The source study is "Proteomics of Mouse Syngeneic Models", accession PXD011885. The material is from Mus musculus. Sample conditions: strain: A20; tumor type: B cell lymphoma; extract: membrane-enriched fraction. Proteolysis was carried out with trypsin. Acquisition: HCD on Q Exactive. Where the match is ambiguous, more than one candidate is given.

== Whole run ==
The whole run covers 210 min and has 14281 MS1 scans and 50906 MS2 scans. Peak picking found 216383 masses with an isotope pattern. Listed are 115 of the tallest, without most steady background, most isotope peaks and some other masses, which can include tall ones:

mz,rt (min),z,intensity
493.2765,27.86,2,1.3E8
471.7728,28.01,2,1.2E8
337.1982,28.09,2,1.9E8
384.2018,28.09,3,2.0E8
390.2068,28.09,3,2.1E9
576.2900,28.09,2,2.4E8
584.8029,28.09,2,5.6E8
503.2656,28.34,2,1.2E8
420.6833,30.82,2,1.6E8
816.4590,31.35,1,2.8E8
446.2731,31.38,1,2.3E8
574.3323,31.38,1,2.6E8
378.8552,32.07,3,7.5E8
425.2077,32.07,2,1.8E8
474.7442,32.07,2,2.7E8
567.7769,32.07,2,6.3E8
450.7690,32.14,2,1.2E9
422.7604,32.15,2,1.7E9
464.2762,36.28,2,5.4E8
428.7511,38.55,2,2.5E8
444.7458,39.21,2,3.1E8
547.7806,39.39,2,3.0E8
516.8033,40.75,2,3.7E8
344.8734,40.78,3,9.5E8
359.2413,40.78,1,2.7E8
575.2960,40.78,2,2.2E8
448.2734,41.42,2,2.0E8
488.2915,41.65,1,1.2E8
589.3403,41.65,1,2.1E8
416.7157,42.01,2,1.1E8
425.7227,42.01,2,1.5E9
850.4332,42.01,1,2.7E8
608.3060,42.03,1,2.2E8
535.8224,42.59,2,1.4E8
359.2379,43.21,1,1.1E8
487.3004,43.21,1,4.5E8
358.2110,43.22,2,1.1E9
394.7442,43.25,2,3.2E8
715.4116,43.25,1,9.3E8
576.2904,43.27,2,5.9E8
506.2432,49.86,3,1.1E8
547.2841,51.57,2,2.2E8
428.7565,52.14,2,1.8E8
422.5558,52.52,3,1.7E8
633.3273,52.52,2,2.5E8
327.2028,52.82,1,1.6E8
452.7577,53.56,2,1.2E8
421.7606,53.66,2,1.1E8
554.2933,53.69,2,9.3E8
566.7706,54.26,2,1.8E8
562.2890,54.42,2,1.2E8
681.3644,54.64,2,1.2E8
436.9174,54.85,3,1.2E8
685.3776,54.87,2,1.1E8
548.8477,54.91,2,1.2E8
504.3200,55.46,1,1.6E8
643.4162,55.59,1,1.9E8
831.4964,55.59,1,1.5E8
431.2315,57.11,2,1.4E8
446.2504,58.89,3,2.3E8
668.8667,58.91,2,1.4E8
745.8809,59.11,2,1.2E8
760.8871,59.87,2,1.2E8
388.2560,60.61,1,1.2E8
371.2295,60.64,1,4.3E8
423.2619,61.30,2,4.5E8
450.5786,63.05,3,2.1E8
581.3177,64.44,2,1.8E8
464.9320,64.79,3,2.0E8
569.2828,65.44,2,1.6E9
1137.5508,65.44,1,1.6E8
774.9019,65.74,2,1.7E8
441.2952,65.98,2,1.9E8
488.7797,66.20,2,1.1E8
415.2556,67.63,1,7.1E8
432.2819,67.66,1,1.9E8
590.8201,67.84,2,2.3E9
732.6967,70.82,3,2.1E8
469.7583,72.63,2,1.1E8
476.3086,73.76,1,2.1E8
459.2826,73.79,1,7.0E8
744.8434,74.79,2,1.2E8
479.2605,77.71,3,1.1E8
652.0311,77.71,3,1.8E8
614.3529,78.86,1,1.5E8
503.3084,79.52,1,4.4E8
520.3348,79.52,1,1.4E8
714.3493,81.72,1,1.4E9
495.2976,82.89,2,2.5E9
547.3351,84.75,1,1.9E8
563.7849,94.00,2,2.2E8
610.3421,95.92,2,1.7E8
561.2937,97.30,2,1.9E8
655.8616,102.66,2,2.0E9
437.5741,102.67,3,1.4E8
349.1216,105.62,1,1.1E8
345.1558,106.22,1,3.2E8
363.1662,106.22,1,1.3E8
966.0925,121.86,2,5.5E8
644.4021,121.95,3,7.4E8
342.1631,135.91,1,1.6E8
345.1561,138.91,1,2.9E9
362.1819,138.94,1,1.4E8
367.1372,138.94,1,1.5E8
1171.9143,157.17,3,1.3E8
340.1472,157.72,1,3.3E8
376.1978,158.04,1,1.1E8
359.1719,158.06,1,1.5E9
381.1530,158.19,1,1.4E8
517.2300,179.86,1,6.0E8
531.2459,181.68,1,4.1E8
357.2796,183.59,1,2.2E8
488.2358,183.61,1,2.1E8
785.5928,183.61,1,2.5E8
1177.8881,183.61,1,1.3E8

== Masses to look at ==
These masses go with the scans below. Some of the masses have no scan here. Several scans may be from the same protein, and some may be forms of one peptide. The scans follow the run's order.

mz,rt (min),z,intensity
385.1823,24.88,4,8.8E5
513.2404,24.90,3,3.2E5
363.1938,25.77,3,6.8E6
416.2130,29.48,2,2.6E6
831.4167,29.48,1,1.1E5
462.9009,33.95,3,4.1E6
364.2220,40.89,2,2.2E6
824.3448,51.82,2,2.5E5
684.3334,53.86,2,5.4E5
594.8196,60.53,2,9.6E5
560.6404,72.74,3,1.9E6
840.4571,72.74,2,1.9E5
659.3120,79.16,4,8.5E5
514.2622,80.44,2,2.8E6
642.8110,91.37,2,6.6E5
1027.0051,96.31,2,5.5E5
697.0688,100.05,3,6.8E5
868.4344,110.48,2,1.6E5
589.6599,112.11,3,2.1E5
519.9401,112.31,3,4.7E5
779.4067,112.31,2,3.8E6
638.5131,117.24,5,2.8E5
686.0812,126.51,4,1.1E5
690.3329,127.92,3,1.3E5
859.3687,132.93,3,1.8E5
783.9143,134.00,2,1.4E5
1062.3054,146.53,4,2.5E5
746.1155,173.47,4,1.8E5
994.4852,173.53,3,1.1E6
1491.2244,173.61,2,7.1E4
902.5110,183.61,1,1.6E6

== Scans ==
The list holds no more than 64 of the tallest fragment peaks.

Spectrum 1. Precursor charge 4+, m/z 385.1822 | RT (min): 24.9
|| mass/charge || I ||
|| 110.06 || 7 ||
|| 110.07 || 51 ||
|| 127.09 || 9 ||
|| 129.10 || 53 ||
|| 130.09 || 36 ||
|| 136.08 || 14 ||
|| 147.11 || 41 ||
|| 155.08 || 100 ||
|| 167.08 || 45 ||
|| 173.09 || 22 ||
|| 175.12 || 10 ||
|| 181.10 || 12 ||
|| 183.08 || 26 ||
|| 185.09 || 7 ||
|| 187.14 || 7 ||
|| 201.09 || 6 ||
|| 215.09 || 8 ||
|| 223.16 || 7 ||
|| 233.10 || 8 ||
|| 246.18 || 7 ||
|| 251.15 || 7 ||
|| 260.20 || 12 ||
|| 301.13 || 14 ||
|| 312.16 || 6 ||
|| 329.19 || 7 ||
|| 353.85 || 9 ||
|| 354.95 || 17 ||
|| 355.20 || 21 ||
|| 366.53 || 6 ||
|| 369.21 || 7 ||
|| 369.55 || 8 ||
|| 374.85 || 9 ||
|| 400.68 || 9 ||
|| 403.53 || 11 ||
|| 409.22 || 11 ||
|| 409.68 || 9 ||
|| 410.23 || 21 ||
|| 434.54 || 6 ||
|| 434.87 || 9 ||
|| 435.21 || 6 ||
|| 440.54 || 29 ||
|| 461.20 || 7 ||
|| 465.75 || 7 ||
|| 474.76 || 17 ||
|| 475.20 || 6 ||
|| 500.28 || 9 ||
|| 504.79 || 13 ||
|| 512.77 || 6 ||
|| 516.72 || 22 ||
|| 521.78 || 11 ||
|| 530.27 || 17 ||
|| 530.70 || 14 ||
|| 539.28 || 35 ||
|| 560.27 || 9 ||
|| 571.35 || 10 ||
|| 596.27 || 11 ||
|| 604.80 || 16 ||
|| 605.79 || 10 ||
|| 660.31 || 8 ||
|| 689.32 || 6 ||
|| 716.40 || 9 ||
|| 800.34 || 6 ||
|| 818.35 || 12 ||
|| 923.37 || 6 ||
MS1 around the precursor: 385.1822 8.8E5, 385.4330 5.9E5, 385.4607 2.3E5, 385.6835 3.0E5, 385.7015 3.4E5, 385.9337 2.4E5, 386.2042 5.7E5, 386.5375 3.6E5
ID: EAEMEEHREHIK
Posterior probability: 0.99
Other contenders: nothing close
Fragment ions: 147.11 is y1 +K, 260.20 is y2 +I, 410.23 is y6^2, 474.76 is y7^2 +E, 539.28 is y8^2 +E, 604.80 is y9^2 +M, 403.53 is y9^3, 201.09 is b2 +EA, 129.10 is y1-H2O, 130.09 is y1-NH3, 465.75 is y7-H2O^2, 530.27 is y8-H2O^2, 660.31 is y10-H2O^2, 183.08 is b2-H2O, 173.09 is a2, 560.27 is int. HREH, 110.07 is imm H

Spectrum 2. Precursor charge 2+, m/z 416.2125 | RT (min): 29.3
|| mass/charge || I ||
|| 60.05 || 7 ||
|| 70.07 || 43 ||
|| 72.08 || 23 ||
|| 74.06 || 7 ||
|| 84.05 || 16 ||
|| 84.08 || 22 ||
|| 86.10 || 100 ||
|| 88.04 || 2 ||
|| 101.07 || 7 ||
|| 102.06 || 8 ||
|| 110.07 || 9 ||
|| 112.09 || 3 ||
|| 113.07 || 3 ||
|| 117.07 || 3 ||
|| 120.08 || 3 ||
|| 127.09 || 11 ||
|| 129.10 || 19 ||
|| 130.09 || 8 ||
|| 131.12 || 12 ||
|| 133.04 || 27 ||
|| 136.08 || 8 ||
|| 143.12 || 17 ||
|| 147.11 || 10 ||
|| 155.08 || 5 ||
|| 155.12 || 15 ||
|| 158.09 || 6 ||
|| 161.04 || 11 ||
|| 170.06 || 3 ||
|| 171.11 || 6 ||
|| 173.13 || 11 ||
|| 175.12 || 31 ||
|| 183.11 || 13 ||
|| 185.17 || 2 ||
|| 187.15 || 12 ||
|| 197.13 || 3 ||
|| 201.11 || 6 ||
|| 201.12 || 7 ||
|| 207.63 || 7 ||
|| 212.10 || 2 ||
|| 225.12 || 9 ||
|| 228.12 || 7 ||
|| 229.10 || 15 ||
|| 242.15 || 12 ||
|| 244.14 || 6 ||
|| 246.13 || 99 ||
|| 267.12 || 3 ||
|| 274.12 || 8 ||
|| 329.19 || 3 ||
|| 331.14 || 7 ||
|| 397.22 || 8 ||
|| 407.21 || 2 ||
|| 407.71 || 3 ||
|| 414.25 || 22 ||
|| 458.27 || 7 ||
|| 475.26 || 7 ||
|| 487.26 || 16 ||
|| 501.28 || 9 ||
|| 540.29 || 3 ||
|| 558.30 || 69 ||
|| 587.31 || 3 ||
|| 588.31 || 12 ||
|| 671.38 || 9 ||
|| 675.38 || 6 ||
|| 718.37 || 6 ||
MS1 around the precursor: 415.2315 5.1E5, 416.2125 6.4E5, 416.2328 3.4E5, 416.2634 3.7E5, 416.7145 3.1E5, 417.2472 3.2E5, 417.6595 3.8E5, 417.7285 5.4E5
ID: C(cam)LGSPAAR
Posterior probability: 0.99
Other contenders: nothing close
Fragment ions: 175.12 is y1 +R, 414.25 is y4 +PAA, 207.63 is y4^2, 501.28 is y5 +S, 558.30 is y6 +G, 671.38 is y7 +L, 274.12 is b2 +C(cam)L, 331.14 is b3 +G, 158.09 is y1-NH3, 397.22 is y4-NH3, 540.29 is y6-H2O, 133.04 is a1, 246.13 is a2, 143.12 is int. LG-CO, 171.11 is int. LG, 60.05 is imm S, 70.07 is imm P, 86.10 is imm L/I, 112.09 is imm R-NH3

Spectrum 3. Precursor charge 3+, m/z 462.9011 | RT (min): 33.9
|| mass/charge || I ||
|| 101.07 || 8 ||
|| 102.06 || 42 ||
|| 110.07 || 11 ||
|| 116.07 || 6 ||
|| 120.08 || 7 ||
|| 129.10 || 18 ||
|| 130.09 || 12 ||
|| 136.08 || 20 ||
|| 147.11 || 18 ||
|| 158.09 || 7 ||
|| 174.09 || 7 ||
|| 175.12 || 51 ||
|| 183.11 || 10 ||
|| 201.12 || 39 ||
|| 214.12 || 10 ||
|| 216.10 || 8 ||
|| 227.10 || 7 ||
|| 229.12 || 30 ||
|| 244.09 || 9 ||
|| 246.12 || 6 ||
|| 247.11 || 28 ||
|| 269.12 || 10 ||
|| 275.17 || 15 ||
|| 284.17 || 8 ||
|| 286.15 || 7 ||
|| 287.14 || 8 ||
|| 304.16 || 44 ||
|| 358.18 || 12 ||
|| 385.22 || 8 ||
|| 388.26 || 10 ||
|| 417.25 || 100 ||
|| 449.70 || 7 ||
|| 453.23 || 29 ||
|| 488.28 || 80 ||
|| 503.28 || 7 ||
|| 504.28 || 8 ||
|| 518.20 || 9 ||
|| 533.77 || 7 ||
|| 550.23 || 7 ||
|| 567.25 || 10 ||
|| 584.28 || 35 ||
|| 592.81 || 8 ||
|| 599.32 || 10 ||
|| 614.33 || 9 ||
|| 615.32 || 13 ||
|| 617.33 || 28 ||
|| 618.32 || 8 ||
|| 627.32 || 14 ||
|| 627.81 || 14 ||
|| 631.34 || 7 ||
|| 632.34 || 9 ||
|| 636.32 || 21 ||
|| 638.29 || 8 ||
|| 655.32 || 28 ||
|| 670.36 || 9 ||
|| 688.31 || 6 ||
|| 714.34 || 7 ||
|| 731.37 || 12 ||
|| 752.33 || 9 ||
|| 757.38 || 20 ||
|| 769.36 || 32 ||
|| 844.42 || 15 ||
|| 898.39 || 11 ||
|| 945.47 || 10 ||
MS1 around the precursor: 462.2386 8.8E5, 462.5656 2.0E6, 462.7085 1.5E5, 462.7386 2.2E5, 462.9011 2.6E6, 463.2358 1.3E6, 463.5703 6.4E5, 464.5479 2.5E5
ID: VEVNTSSGEVTHK
Posterior probability: 0.98
Other contenders: nothing close
Fragment ions: 147.11 is y1 +K, 284.17 is y2 +H, 385.22 is y3 +T, 670.36 is y6 +GEV, 757.38 is y7 +S, 844.42 is y8 +S, 945.47 is y9 +T, 229.12 is b2 +VE, 129.10 is y1-H2O, 130.09 is y1-NH3, 201.12 is a2, 102.06 is imm E, 110.07 is imm H
Probably mixed in: NSRPEANEALER/3 at m/z 462.56, with 175.12 is y1, 304.16 is y2, 358.18 is b3, 417.25 is y3, 488.28 is y4, 584.28 is b5, 617.33 is y5, 655.32 is b6, 731.37 is y6, 769.36 is b7

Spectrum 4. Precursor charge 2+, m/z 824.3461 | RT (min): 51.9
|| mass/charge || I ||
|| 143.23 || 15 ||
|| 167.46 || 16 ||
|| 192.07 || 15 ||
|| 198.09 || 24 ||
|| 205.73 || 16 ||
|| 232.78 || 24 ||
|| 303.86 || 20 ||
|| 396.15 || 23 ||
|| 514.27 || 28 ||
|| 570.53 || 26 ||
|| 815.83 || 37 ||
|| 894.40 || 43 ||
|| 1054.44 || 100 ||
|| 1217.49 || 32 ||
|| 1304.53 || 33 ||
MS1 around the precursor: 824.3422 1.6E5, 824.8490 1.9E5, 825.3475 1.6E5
ID: QSQSYC(cam)TDTEC(cam)LR
Posterior probability: 0.90
Other contenders: nothing close
Fragment ions: 894.40 is y7, 1054.44 is y8 +C(cam), 1217.49 is y9 +Y, 1304.53 is y10 +S, 198.09 is b2-H2O, 815.83 is precursor-NH3^2

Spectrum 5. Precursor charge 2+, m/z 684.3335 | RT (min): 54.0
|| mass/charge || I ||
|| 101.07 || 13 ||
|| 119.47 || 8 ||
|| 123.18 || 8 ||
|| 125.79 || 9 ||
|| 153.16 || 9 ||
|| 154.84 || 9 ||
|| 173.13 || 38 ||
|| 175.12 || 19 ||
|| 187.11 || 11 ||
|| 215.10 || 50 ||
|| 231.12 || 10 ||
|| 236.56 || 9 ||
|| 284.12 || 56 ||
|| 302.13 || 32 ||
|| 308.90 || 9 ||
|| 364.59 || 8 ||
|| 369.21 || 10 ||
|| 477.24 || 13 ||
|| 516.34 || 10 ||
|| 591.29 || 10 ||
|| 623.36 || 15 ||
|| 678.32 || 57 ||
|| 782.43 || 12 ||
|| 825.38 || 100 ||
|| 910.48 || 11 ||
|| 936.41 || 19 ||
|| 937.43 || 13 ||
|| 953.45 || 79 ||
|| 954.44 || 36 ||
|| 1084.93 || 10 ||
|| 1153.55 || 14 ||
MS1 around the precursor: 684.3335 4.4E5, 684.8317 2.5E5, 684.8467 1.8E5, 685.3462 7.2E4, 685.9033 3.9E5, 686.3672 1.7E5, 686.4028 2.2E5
ID: VDSIQFSNTSNR
Posterior probability: 0.99
Other contenders: nothing close
Fragment ions: 175.12 is y1 +R, 477.24 is y4 +TSN, 591.29 is y5 +N, 678.32 is y6 +S, 825.38 is y7 +F, 953.45 is y8 +Q, 1153.55 is y10 +SI, 215.10 is b2 +VD, 302.13 is b3 +S, 936.41 is y8-NH3, 284.12 is b3-H2O, 187.11 is a2, 101.07 is imm Q

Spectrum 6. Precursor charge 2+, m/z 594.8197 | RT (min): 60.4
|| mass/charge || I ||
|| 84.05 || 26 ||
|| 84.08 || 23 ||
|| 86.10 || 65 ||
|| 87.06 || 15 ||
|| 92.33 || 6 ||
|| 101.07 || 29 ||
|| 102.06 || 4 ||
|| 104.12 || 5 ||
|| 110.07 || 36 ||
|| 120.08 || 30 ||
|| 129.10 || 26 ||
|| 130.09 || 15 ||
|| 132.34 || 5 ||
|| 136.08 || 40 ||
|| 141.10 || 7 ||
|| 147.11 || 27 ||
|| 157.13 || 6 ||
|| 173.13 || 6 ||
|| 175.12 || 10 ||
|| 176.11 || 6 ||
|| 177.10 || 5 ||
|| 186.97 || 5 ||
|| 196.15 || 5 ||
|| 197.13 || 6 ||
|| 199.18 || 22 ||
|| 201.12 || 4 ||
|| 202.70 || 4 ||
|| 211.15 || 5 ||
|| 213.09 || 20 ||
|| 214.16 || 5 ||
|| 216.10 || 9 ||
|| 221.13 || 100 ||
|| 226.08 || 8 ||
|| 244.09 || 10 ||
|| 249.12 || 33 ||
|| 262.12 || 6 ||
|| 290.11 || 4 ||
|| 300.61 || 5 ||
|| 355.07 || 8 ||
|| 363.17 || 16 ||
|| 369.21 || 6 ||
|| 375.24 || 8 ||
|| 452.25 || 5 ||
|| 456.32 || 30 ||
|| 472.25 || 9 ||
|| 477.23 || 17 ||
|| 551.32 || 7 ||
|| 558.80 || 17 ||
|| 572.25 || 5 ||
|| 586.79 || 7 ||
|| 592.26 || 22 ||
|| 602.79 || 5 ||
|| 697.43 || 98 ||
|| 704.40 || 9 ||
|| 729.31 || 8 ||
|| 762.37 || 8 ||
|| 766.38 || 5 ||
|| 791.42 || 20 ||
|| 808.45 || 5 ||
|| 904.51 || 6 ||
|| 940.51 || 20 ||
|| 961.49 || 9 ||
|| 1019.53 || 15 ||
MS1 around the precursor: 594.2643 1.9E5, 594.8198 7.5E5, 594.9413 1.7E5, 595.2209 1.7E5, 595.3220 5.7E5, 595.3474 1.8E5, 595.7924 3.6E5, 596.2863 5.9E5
ID: TFNEPGSPIVK
Posterior probability: 0.99
Other contenders: nothing close
Fragment ions: 147.11 is y1 +K, 456.32 is y4 +PIV, 697.43 is y7 +PGS, 940.51 is y9 +NE, 249.12 is b2 +TF, 363.17 is b3 +N, 129.10 is y1-H2O, 130.09 is y1-NH3, 808.45 is y8-H2O, 221.13 is a2, 211.15 is int. PI, 216.10 is int. NE-CO, 226.08 is int. NE-H2O, 244.09 is int. NE, 262.12 is int. FN, 551.32 is int. PGSPIV, 84.05 is imm E-H2O, 84.08 is imm K-NH3, 86.10 is imm L/I, 87.06 is imm N, 102.06 is imm E, 120.08 is imm F

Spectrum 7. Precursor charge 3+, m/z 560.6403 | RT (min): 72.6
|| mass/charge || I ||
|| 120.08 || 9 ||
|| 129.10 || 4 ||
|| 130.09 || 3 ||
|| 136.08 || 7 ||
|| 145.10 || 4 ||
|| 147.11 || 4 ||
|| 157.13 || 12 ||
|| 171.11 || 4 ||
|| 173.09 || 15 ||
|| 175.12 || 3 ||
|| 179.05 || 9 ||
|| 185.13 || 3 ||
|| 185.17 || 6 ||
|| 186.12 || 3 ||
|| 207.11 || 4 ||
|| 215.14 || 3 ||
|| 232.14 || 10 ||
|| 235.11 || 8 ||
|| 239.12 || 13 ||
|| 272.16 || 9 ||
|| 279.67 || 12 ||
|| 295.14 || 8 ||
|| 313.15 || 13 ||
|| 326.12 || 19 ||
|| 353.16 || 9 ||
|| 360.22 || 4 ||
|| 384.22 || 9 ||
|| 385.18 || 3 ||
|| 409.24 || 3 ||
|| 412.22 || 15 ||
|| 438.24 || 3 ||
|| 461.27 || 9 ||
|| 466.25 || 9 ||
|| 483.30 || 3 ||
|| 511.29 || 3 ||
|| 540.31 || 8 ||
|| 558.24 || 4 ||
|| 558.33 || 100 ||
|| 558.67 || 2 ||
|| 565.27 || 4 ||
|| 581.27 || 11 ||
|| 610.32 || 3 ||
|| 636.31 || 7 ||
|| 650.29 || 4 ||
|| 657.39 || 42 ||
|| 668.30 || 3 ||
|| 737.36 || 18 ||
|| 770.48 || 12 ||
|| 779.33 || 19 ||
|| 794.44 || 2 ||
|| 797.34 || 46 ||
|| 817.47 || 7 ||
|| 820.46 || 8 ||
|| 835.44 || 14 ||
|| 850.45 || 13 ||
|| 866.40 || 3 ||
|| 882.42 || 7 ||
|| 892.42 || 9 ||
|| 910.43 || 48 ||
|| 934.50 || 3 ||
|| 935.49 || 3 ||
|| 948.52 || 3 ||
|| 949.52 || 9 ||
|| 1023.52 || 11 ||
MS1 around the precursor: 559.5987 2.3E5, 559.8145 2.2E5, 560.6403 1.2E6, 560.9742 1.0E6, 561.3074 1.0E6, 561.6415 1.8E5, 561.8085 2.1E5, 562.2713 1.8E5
ID: THNLDSELIVPTNVK
Posterior probability: 0.99
Other contenders: nothing close
Fragment ions: 147.11 is y1 +K, 360.22 is y3 +NV, 461.27 is y4 +T, 558.33 is y5 +P, 279.67 is y5^2, 657.39 is y6 +V, 770.48 is y7 +I, 239.12 is b2 +TH, 353.16 is b3 +N, 466.25 is b4 +L, 581.27 is b5 +D, 668.30 is b6 +S, 797.34 is b7 +E, 910.43 is b8 +L, 1023.52 is b9 +I, 610.32 is b11^2 +VP, 129.10 is y1-H2O, 130.09 is y1-NH3, 540.31 is y5-H2O, 650.29 is b6-H2O, 779.33 is b7-H2O, 892.42 is b8-H2O, 295.14 is int. PTN-H2O, 313.15 is int. PTN, 412.22 is int. VPTN

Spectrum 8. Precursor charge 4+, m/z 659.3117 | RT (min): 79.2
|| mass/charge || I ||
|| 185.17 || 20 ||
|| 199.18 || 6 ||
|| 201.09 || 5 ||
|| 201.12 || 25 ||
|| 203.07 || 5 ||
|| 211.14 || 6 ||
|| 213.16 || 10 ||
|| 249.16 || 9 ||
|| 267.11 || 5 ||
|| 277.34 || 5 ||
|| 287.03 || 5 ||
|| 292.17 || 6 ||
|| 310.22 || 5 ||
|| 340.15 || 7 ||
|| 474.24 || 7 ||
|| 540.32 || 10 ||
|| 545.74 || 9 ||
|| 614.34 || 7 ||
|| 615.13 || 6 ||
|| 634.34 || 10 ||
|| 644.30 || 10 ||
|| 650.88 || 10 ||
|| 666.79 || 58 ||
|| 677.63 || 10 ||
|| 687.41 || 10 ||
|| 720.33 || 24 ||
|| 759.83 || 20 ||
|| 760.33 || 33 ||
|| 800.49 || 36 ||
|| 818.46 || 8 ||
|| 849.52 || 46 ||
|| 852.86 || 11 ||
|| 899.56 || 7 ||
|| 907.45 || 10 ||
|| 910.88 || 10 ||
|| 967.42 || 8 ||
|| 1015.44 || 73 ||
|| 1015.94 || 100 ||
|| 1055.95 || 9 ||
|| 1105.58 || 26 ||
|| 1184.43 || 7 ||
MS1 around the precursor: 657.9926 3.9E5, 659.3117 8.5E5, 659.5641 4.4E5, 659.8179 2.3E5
ID: SLIYKPLDGEWGANPRDEEC(cam)ER
Posterior probability: 0.90
Other contenders: nothing close
Fragment ions: 545.74 is y8^2, 666.79 is y11^2 +GAN, 759.83 is y12^2 +W, 852.86 is y14^2 +GE, 1015.44 is y17^2 +PLD, 201.12 is b2 +SL, 760.33 is y12^2 M+1, 1015.94 is y17^2 M+1

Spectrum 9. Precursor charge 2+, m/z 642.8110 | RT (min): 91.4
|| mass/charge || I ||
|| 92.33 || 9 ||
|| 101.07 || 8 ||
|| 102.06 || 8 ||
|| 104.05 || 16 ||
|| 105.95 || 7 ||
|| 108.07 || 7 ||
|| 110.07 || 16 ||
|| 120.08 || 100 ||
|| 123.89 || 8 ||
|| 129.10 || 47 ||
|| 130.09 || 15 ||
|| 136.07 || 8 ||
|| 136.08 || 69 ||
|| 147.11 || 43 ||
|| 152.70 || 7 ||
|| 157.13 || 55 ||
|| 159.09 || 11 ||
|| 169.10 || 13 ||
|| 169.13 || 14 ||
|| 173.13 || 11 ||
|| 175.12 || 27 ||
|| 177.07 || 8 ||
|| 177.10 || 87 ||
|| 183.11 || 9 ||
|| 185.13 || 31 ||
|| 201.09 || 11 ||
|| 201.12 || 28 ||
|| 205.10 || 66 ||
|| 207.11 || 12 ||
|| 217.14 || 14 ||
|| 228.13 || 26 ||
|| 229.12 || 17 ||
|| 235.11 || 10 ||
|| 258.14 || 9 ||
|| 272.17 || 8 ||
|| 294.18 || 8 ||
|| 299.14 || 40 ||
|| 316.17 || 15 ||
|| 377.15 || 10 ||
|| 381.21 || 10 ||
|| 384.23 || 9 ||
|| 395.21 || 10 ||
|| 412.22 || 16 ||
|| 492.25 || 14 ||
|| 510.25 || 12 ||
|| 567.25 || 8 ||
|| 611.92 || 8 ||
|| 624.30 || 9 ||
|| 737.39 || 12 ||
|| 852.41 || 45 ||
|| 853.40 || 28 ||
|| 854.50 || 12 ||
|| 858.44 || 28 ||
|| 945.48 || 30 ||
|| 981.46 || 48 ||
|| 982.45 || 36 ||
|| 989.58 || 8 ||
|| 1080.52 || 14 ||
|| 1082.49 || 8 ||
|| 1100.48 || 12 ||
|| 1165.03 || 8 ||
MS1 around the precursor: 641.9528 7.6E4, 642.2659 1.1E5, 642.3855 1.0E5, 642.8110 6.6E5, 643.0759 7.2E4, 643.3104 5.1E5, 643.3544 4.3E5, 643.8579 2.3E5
ID: GFVEDLNESFK
Posterior probability: 0.99
Other contenders: nothing close
Fragment ions: 147.11 is y1 +K, 294.18 is y2 +F, 381.21 is y3 +S, 510.25 is y4 +E, 624.30 is y5 +N, 737.39 is y6 +L, 852.41 is y7 +D, 981.46 is y8 +E, 1080.52 is y9 +V, 205.10 is b2 +GF, 129.10 is y1-H2O, 130.09 is y1-NH3, 492.25 is y4-H2O, 177.10 is a2, 102.06 is imm E, 120.08 is imm F

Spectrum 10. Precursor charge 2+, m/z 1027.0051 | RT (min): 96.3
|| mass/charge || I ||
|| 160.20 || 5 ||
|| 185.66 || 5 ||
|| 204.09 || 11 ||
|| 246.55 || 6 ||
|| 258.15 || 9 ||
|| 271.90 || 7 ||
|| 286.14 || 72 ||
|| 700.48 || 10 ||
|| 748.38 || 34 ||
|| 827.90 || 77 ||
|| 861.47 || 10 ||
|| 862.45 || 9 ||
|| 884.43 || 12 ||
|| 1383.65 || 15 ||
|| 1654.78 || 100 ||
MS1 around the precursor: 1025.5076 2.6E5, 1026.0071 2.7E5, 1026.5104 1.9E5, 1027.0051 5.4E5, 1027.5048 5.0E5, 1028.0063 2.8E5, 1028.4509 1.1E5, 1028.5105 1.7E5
ID: ADVLPSSTC(cam)NFLSETNAVK
Posterior probability: 0.90
Other contenders: nothing close
Fragment ions: 748.38 is y7, 861.47 is y8 +L, 1383.65 is y12, 1654.78 is y15 +PSS, 827.90 is y15^2, 884.43 is y16^2 +L, 286.14 is b3 +ADV, 258.15 is a3

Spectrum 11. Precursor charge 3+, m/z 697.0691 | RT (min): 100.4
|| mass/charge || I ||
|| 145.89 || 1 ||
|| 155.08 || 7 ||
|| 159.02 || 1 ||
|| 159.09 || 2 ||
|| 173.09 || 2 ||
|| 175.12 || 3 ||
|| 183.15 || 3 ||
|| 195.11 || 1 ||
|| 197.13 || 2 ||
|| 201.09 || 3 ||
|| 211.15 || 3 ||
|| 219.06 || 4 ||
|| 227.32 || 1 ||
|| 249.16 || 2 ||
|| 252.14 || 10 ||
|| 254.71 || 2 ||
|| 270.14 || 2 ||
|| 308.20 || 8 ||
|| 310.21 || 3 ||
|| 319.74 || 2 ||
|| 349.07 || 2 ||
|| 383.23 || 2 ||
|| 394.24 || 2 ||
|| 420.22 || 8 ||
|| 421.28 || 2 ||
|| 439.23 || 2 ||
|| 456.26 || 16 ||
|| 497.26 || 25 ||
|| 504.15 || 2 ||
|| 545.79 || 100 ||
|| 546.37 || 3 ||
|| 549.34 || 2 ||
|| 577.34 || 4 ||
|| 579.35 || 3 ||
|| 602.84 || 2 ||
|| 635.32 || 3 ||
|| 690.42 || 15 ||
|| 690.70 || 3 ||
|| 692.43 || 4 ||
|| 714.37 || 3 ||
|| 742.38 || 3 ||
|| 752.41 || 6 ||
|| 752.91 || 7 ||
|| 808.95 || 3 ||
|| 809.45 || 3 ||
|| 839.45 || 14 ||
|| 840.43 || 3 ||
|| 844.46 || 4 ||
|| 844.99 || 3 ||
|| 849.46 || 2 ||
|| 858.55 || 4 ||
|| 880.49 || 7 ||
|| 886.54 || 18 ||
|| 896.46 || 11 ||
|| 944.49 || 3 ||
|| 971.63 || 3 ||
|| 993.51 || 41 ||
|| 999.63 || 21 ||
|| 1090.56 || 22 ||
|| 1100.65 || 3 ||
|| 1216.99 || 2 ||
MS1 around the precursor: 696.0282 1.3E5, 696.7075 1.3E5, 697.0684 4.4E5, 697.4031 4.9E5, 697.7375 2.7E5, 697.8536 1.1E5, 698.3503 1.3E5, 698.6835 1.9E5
ID: LPPLPTAPVLPPGPSAQPPSR
Posterior probability: 0.99
Other contenders: nothing close
Fragment ions: 175.12 is y1 +R, 456.26 is y4 +PPS, 742.38 is y7 +SAQ, 839.45 is y8 +P, 420.22 is y8^2, 896.46 is y9 +G, 993.51 is y10 +P, 497.26 is y10^2, 1090.56 is y11 +P, 545.79 is y11^2, 211.15 is b2 +LP, 308.20 is b3 +P, 421.28 is b4 +L, 690.42 is b7 +PTA, 886.54 is b9 +PV, 999.63 is b10 +L, 439.23 is y4-NH3, 183.15 is a2, 858.55 is a9, 971.63 is a10, 155.08 is int. PG, 173.09 is int. TA, 195.11 is int. PP, 197.13 is int. PV, 252.14 is int. PPG, 270.14 is int. PTA, 310.21 is int. PVL, 383.23 is int. LPTA, 577.34 is int. PPLPTA, 579.35 is int. PTAPVL

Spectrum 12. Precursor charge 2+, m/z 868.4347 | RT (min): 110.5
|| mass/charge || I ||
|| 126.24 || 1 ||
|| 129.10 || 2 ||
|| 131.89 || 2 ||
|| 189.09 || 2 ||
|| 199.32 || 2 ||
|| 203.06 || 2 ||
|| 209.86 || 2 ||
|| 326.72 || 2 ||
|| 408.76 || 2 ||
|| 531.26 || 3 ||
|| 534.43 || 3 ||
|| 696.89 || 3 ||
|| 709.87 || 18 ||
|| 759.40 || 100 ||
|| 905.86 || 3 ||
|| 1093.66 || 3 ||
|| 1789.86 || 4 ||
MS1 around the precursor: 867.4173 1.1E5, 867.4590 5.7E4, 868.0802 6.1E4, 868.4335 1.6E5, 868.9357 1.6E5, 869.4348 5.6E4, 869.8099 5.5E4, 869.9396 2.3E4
ID: GNQGPSGPQGPLGYPGPR
Posterior probability: 0.40
Other contenders: nothing close
Fragment ions: 759.40 is y7, 709.87 is y15-H2O^2

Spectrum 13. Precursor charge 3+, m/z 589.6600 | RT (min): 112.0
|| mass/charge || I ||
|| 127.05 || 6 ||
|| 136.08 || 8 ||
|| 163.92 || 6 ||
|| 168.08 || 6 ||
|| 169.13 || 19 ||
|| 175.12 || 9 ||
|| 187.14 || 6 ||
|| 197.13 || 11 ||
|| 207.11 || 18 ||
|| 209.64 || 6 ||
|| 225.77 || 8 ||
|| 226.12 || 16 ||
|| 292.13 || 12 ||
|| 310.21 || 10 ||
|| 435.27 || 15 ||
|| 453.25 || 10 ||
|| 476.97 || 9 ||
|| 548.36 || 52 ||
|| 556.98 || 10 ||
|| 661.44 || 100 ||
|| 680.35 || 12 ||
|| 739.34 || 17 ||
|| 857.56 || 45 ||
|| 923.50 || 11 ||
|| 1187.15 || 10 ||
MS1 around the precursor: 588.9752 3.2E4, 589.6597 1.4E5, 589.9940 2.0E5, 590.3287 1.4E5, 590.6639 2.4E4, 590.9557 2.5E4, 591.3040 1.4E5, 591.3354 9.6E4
ID: GNPQVQDGNPVILLFR
Posterior probability: 0.90
Other contenders: nothing close
Fragment ions: 175.12 is y1 +R, 435.27 is y3 +LF, 548.36 is y4 +L, 661.44 is y5 +I, 857.56 is y7 +PV, 739.34 is b7, 169.13 is int. PV-CO, 197.13 is int. PV, 226.12 is int. PQ, 310.21 is int. PVI, 453.25 is int. PQVQ

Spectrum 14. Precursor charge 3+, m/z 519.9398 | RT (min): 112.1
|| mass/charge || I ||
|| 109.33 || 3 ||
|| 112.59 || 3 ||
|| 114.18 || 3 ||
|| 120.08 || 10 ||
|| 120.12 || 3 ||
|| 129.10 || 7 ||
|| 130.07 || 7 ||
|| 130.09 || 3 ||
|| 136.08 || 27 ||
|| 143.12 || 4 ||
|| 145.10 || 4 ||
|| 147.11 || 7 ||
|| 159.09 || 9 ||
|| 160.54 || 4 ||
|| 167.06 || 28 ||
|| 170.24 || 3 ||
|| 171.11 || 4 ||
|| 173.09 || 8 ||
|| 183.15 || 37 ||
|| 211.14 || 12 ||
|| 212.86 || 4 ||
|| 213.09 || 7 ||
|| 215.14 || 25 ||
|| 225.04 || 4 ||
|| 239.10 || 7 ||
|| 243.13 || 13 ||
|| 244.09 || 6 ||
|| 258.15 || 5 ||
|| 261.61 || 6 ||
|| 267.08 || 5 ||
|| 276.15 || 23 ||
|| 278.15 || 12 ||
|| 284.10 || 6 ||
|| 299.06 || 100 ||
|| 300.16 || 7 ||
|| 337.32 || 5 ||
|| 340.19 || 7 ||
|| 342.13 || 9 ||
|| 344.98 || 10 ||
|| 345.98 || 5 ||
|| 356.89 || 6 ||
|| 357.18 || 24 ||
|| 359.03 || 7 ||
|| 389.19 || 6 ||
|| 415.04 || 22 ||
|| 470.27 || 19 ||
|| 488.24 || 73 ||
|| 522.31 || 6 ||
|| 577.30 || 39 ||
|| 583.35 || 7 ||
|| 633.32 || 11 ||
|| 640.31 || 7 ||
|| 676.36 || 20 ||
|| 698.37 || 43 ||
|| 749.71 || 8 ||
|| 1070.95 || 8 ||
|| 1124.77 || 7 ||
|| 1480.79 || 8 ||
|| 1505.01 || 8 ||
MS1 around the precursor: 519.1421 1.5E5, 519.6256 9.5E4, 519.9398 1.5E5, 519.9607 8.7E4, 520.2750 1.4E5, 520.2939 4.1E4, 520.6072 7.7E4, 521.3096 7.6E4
ID: LEPIWNEVGLEMK
Posterior probability: 0.99
Other contenders: nothing close
Fragment ions: 147.11 is y1 +K, 278.15 is y2 +M, 577.30 is y5 +GLE, 676.36 is y6 +V, 243.13 is b2 +LE, 340.19 is b3 +P, 129.10 is y1-H2O, 130.09 is y1-NH3, 389.19 is y3-H2O, 215.14 is a2, 159.09 is imm W
Probably mixed in: LDQLIYIPLPDEK/3 at m/z 519.63, with 276.15 is y2, 357.18 is b3, 488.24 is y4, 583.35 is b5, 698.37 is y6

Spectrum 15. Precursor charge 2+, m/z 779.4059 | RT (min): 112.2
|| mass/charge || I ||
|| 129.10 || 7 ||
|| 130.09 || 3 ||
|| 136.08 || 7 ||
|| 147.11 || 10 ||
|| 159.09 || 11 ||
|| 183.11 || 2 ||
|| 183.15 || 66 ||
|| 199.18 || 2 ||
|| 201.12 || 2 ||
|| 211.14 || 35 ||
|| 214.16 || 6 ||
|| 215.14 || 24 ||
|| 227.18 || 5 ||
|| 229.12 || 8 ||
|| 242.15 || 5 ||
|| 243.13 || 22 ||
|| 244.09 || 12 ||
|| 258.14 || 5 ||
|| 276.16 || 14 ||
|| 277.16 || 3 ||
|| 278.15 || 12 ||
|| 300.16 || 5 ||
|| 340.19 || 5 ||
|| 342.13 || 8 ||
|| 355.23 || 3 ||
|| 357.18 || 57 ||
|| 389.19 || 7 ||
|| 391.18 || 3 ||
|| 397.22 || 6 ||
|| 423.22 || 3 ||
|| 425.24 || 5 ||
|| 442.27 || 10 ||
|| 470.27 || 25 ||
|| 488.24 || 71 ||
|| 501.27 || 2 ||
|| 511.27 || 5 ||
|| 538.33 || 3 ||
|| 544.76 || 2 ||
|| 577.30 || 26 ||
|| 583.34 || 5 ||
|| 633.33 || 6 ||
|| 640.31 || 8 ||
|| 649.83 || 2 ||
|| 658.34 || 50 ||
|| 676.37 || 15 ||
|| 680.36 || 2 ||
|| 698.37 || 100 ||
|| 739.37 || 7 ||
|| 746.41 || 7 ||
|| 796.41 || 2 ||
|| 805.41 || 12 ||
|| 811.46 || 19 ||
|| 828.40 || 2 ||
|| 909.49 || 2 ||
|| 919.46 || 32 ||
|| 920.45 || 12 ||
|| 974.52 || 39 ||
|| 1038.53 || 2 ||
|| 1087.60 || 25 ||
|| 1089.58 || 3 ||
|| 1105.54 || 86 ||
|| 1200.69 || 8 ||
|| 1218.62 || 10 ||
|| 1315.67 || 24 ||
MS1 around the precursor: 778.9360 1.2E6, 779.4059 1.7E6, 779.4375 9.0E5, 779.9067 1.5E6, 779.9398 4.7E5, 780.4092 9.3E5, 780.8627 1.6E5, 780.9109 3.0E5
Same neutral mass as scan 14, at another charge and at about the same time. The peaks in common include scan 14's b2, b3, y1, y2, y5 and y6.
ID: LEPIWNEVGLEMK
Posterior probability: 0.99
Other contenders: nothing close
Fragment ions: 147.11 is y1 +K, 278.15 is y2 +M, 577.30 is y5 +GLE, 676.37 is y6 +V, 805.41 is y7 +E, 919.46 is y8 +N, 1105.54 is y9 +W, 1218.62 is y10 +I, 1315.67 is y11 +P, 658.34 is y11^2, 243.13 is b2 +LE, 340.19 is b3 +P, 1038.53 is b9, 129.10 is y1-H2O, 130.09 is y1-NH3, 389.19 is y3-H2O, 544.76 is y9-NH3^2, 649.83 is y11-NH3^2, 215.14 is a2, 300.16 is int. GLE, 397.22 is int. PIW, 511.27 is int. PIWN, 640.31 is int. PIWNE, 739.37 is int. PIWNEV, 159.09 is imm W
Probably mixed in: LDQLIYIPLPDEK/2 at m/z 778.94, with 229.12 is b2, 276.16 is y2, 357.18 is b3, 391.18 is y3, 488.24 is y4, 583.34 is b5, 698.37 is y6, 746.41 is b6, 811.46 is y7, 974.52 is y8, 1087.60 is y9, 1200.69 is y10

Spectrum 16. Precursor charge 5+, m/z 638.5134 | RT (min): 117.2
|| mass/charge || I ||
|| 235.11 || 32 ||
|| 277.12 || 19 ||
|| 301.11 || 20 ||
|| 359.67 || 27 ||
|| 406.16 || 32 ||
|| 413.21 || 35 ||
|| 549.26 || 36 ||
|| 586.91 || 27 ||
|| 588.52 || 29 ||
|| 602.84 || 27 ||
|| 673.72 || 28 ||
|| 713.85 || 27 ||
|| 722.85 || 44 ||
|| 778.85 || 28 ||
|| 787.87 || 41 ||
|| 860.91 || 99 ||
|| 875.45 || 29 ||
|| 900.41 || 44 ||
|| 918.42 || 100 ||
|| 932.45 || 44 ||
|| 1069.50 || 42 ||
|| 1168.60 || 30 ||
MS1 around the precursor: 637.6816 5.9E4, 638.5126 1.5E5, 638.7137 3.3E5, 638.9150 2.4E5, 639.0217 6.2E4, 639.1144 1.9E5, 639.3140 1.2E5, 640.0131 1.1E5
ID: IVQAGDKDLDGQLDFEEFVHYLQDHEK
Posterior probability: 0.90
Other contenders: nothing close
Fragment ions: 413.21 is y3 +HEK, 932.45 is y7, 1069.50 is y8 +H, 1168.60 is y9 +V, 722.85 is y11^2 +EF, 860.91 is y13^2 +FE, 918.42 is y14^2 +D, 713.85 is y11-H2O^2, 778.85 is y12-NH3^2, 277.12 is int. FE, 301.11 is int. DGQ, 406.16 is int. FEE

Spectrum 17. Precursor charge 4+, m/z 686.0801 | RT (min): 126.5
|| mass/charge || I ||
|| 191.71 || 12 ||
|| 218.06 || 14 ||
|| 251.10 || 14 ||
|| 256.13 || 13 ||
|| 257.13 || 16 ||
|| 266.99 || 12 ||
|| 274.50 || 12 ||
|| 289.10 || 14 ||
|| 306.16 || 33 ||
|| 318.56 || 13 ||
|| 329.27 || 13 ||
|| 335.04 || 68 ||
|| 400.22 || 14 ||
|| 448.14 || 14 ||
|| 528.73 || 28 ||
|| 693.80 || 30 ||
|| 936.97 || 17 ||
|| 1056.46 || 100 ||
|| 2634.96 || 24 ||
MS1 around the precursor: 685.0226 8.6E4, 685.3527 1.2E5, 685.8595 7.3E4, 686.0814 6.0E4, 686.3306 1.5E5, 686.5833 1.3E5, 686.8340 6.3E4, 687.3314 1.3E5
ID: TIEDDLVSALVQAGC(cam)IPENHGTDMR
Posterior probability: 0.60
Other contenders: nothing close
Fragment ions: 306.16 is y2 +MR, 1056.46 is y9, 528.73 is y9^2, 693.80 is y12^2 +GC(cam)I, 218.06 is int. GC(cam), 289.10 is int. AGC(cam)

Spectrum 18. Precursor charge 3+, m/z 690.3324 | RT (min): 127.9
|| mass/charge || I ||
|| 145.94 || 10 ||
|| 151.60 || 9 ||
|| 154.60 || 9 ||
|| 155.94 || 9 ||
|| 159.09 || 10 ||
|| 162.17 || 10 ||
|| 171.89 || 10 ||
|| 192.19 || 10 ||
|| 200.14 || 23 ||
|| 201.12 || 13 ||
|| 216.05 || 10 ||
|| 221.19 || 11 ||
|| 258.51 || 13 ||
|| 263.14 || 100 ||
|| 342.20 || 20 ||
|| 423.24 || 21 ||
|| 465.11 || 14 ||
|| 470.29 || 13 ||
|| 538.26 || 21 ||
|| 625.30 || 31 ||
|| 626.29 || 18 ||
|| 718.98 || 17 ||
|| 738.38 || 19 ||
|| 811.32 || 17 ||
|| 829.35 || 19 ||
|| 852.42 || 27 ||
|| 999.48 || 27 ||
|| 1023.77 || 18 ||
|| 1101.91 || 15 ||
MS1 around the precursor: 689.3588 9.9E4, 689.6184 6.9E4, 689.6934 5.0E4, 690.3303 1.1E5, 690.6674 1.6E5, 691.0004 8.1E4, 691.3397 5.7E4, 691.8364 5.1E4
ID: LDDGWNQIQFNLSDFTR
Posterior probability: 0.90
Other contenders: nothing close
Fragment ions: 423.24 is y3 +FTR, 538.26 is y4 +D, 625.30 is y5 +S, 738.38 is y6 +L, 852.42 is y7 +N, 999.48 is y8 +F, 829.35 is b7, 201.12 is a2, 159.09 is imm W

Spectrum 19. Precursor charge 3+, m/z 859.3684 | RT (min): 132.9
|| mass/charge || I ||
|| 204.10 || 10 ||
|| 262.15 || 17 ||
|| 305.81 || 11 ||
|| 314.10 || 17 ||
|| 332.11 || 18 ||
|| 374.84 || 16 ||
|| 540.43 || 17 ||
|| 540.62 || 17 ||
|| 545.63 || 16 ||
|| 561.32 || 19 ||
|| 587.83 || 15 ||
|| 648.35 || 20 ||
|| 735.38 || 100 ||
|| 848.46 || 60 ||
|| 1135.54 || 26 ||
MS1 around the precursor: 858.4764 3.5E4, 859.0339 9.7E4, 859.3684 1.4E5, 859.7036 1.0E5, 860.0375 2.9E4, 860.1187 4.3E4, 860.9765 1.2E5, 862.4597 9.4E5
ID: DDTYFVYDEYEDGDLSSWISR selected as M+1
Posterior probability: 0.90
Other contenders: nothing close
Fragment ions: 262.15 is y2 +SR, 561.32 is y4 +WI, 648.35 is y5 +S, 735.38 is y6 +S, 848.46 is y7 +L, 1135.54 is y10 +DGD, 332.11 is b3 +DDT, 314.10 is b3-H2O

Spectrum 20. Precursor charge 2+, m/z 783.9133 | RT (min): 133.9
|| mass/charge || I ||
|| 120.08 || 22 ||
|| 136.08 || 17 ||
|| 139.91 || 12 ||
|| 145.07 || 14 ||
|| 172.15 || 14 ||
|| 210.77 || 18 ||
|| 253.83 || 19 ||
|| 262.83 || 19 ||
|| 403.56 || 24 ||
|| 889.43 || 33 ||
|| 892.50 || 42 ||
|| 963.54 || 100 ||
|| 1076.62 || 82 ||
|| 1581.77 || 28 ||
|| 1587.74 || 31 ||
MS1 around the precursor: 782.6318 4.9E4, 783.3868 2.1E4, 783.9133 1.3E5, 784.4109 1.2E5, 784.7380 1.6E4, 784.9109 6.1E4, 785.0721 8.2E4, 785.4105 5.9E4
ID: TASC(cam)ALAFVNMLLR
Posterior probability: 0.60
Other contenders: nothing close
Fragment ions: 892.50 is y7, 963.54 is y8 +A, 1076.62 is y9 +L, 120.08 is imm F

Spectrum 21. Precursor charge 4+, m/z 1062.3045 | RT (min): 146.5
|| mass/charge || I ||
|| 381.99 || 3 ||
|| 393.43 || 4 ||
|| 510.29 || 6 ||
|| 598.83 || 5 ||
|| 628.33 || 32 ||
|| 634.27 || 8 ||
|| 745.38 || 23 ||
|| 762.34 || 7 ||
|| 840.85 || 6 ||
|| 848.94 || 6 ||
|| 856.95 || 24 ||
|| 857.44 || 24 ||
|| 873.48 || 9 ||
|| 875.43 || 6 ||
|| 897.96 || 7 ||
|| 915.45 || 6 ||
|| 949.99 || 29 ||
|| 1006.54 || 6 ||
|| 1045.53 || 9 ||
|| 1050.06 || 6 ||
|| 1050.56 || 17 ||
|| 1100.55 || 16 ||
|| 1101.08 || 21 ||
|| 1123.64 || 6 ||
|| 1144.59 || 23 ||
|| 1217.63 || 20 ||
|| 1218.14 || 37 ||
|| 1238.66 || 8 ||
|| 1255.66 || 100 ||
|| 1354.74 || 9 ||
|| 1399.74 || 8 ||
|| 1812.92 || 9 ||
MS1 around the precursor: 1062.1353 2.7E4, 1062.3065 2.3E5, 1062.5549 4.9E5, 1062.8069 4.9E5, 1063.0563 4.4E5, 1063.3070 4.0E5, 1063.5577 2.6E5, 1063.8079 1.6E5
ID: EDFELQLNKPLALDSVFSTSLWGGMLVPIGDKPSSIADR
Posterior probability: 0.90
Other contenders: nothing close
Fragment ions: 745.38 is y7, 873.48 is y8 +K, 1045.53 is y10 +GD, 1255.66 is y12 +PI, 628.33 is y12^2, 1354.74 is y13 +V, 856.95 is y17^2, 949.99 is y18^2 +W, 1006.54 is y19^2 +L, 1050.06 is y20^2 +S, 1217.63 is y23^2 +FST, 634.27 is b5, 762.34 is b6 +Q, 875.43 is b7 +L, 857.44 is b15^2, 1812.92 is b16 +V, 1238.66 is y12-NH3, 848.94 is b15-NH3^2, 897.96 is b16-H2O^2, 1218.14 is y23^2 M+1

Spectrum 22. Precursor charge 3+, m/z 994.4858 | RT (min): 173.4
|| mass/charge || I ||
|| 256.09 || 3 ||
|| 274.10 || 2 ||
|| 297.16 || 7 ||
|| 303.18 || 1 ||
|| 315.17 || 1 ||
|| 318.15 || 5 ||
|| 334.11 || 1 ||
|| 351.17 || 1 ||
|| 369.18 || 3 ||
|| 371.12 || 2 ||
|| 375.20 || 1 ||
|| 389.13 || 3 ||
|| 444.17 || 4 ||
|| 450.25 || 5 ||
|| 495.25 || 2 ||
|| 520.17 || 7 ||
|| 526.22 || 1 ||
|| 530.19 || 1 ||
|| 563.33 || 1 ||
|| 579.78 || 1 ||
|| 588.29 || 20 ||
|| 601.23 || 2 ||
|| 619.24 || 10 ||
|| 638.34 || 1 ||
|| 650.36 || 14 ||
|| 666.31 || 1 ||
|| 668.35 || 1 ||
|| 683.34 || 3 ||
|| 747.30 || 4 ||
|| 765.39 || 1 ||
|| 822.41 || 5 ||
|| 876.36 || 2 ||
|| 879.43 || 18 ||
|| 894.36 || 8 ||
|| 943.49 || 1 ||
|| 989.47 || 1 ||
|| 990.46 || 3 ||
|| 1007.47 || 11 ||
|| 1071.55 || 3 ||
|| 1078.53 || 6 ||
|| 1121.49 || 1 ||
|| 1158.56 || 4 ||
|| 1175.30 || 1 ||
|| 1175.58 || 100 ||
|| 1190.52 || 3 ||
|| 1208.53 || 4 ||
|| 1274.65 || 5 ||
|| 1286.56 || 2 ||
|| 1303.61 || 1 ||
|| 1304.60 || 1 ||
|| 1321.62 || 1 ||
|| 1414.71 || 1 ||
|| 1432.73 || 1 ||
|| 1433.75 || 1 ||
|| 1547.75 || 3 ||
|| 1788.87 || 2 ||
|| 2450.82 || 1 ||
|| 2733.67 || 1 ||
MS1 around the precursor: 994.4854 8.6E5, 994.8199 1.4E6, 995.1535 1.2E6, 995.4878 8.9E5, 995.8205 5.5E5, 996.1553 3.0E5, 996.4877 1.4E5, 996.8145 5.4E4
ID: DASDMVQFINSILDGTVPAQGGDSIFQR
Posterior probability: 0.99
Other contenders: nothing close
Fragment ions: 303.18 is y2 +QR, 450.25 is y3 +F, 563.33 is y4 +I, 650.36 is y5 +S, 765.39 is y6 +D, 822.41 is y7 +G, 879.43 is y8 +G, 1078.53 is y10 +AQ, 1175.58 is y11 +P, 588.29 is y11^2, 1274.65 is y12 +V, 1432.73 is y14 +GT, 1547.75 is y15 +D, 274.10 is b3 +DAS, 389.13 is b4 +D, 520.17 is b5 +M, 619.24 is b6 +V, 747.30 is b7 +Q, 894.36 is b8 +F, 1121.49 is b10 +IN, 1208.53 is b11 +S, 1321.62 is b12 +I, 989.47 is y9-H2O, 990.46 is y9-NH3, 495.25 is y9-H2O^2, 1158.56 is y11-NH3, 579.78 is y11-NH3^2, 1414.71 is y14-H2O, 256.09 is b3-H2O, 371.12 is b4-H2O, 601.23 is b6-H2O, 876.36 is b8-H2O, 1190.52 is b11-H2O, 1303.61 is b12-H2O, 1304.60 is b12-NH3, 1788.87 is b17-H2O, 297.16 is int. PAQ, 315.17 is int. INS, 334.11 is int. SDM, 375.20 is int. VQF, 526.22 is int. PAQGGD

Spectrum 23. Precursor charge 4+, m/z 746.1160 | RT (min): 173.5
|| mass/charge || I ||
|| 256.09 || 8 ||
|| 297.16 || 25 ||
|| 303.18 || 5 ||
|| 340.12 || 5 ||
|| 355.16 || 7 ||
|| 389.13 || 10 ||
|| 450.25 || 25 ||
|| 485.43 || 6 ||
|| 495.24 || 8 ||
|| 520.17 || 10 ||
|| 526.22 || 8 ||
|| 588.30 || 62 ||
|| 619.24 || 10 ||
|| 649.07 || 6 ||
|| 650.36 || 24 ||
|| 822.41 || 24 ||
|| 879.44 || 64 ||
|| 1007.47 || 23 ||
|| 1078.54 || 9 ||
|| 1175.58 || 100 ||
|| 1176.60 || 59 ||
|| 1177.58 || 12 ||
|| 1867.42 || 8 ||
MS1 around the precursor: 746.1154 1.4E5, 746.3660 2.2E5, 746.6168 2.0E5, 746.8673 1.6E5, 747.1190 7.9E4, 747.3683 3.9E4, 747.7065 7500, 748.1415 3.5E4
The same neutral mass as scan 22, at another charge and at about the same time. Recurring here: that scan's y2, y3, y5, y7, y8, y10, y11 and y11^2.
ID: DASDMVQFINSILDGTVPAQGGDSIFQR
Posterior probability: 0.90
Other contenders: nothing close
Fragment ions: 303.18 is y2 +QR, 450.25 is y3 +F, 650.36 is y5 +SI, 822.41 is y7 +GD, 879.44 is y8 +G, 1078.54 is y10 +AQ, 1175.58 is y11 +P, 588.30 is y11^2, 389.13 is b4, 520.17 is b5 +M, 619.24 is b6 +V, 495.24 is y9-H2O^2, 256.09 is b3-H2O, 297.16 is int. PAQ

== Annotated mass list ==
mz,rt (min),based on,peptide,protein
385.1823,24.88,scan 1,EAEMEEHREHIK,Eif4g1
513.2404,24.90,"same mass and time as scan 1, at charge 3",EAEMEEHREHIK,Eif4g1
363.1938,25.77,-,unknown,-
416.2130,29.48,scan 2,C(cam)LGSPAAR,Cdkn2a
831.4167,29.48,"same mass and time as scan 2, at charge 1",C(cam)LGSPAAR,Cdkn2a
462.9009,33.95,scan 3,VEVNTSSGEVTHK,Phip
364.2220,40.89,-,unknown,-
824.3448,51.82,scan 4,QSQSYC(cam)TDTEC(cam)LR,Smim14
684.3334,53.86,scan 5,VDSIQFSNTSNR,Phip
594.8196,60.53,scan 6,TFNEPGSPIVK,Phip
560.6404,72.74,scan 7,THNLDSELIVPTNVK,Phip
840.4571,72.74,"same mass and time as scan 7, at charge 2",THNLDSELIVPTNVK,Phip
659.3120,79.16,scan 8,SLIYKPLDGEWGANPRDEEC(cam)ER,Phip
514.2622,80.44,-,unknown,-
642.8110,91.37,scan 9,GFVEDLNESFK,Tmx3
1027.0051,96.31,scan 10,ADVLPSSTC(cam)NFLSETNAVK,Phip
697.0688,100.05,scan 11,LPPLPTAPVLPPGPSAQPPSR,Polyprotein (F8TZM6)
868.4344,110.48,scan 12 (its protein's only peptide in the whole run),GNQGPSGPQGPLGYPGPR (only a guess),"Col11a2, if the peptide is right (rests on one peptide)"
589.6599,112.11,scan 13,GNPQVQDGNPVILLFR,Aaas
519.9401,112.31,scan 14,LEPIWNEVGLEMK,Tmx3
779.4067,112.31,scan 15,LEPIWNEVGLEMK,Tmx3
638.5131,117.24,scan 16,IVQAGDKDLDGQLDFEEFVHYLQDHEK,Slc25a25
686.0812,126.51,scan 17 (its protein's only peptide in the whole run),TIEDDLVSALVQAGC(cam)IPENHGTDMR (uncertain),"Pus1, if the peptide is right (rests on one peptide)"
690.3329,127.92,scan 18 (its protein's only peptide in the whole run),LDDGWNQIQFNLSDFTR,Cfap20 (rests on one peptide)
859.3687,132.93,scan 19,DDTYFVYDEYEDGDLSSWISR selected as M+1,Tmx3
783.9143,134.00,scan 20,TASC(cam)ALAFVNMLLR (uncertain),"Cdkn2a, if the peptide is right"
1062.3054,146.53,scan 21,EDFELQLNKPLALDSVFSTSLWGGMLVPIGDKPSSIADR,Samm50
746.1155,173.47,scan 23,DASDMVQFINSILDGTVPAQGGDSIFQR,Tmx3
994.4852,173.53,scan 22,DASDMVQFINSILDGTVPAQGGDSIFQR,Tmx3
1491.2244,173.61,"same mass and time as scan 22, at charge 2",DASDMVQFINSILDGTVPAQGGDSIFQR,Tmx3
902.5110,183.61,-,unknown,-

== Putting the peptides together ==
- Scans 3, 5, 6, 7, 8 and 10: 6 peptides of PH-interacting protein (Phip, Q8VDD9). These scans cover residues 368-379, 1146-1167, 1237-1247, 1645-1657, 1684-1702 and 1722-1736 of its 1821 residues.
- Scans 9, 14, 15, 19, 22 and 23: 4 peptides of Protein disulfide-isomerase TMX3 (Tmx3, Q8BXZ1). These scans cover residues 29-39, 62-74, 208-228 and 331-358 of its 456 residues.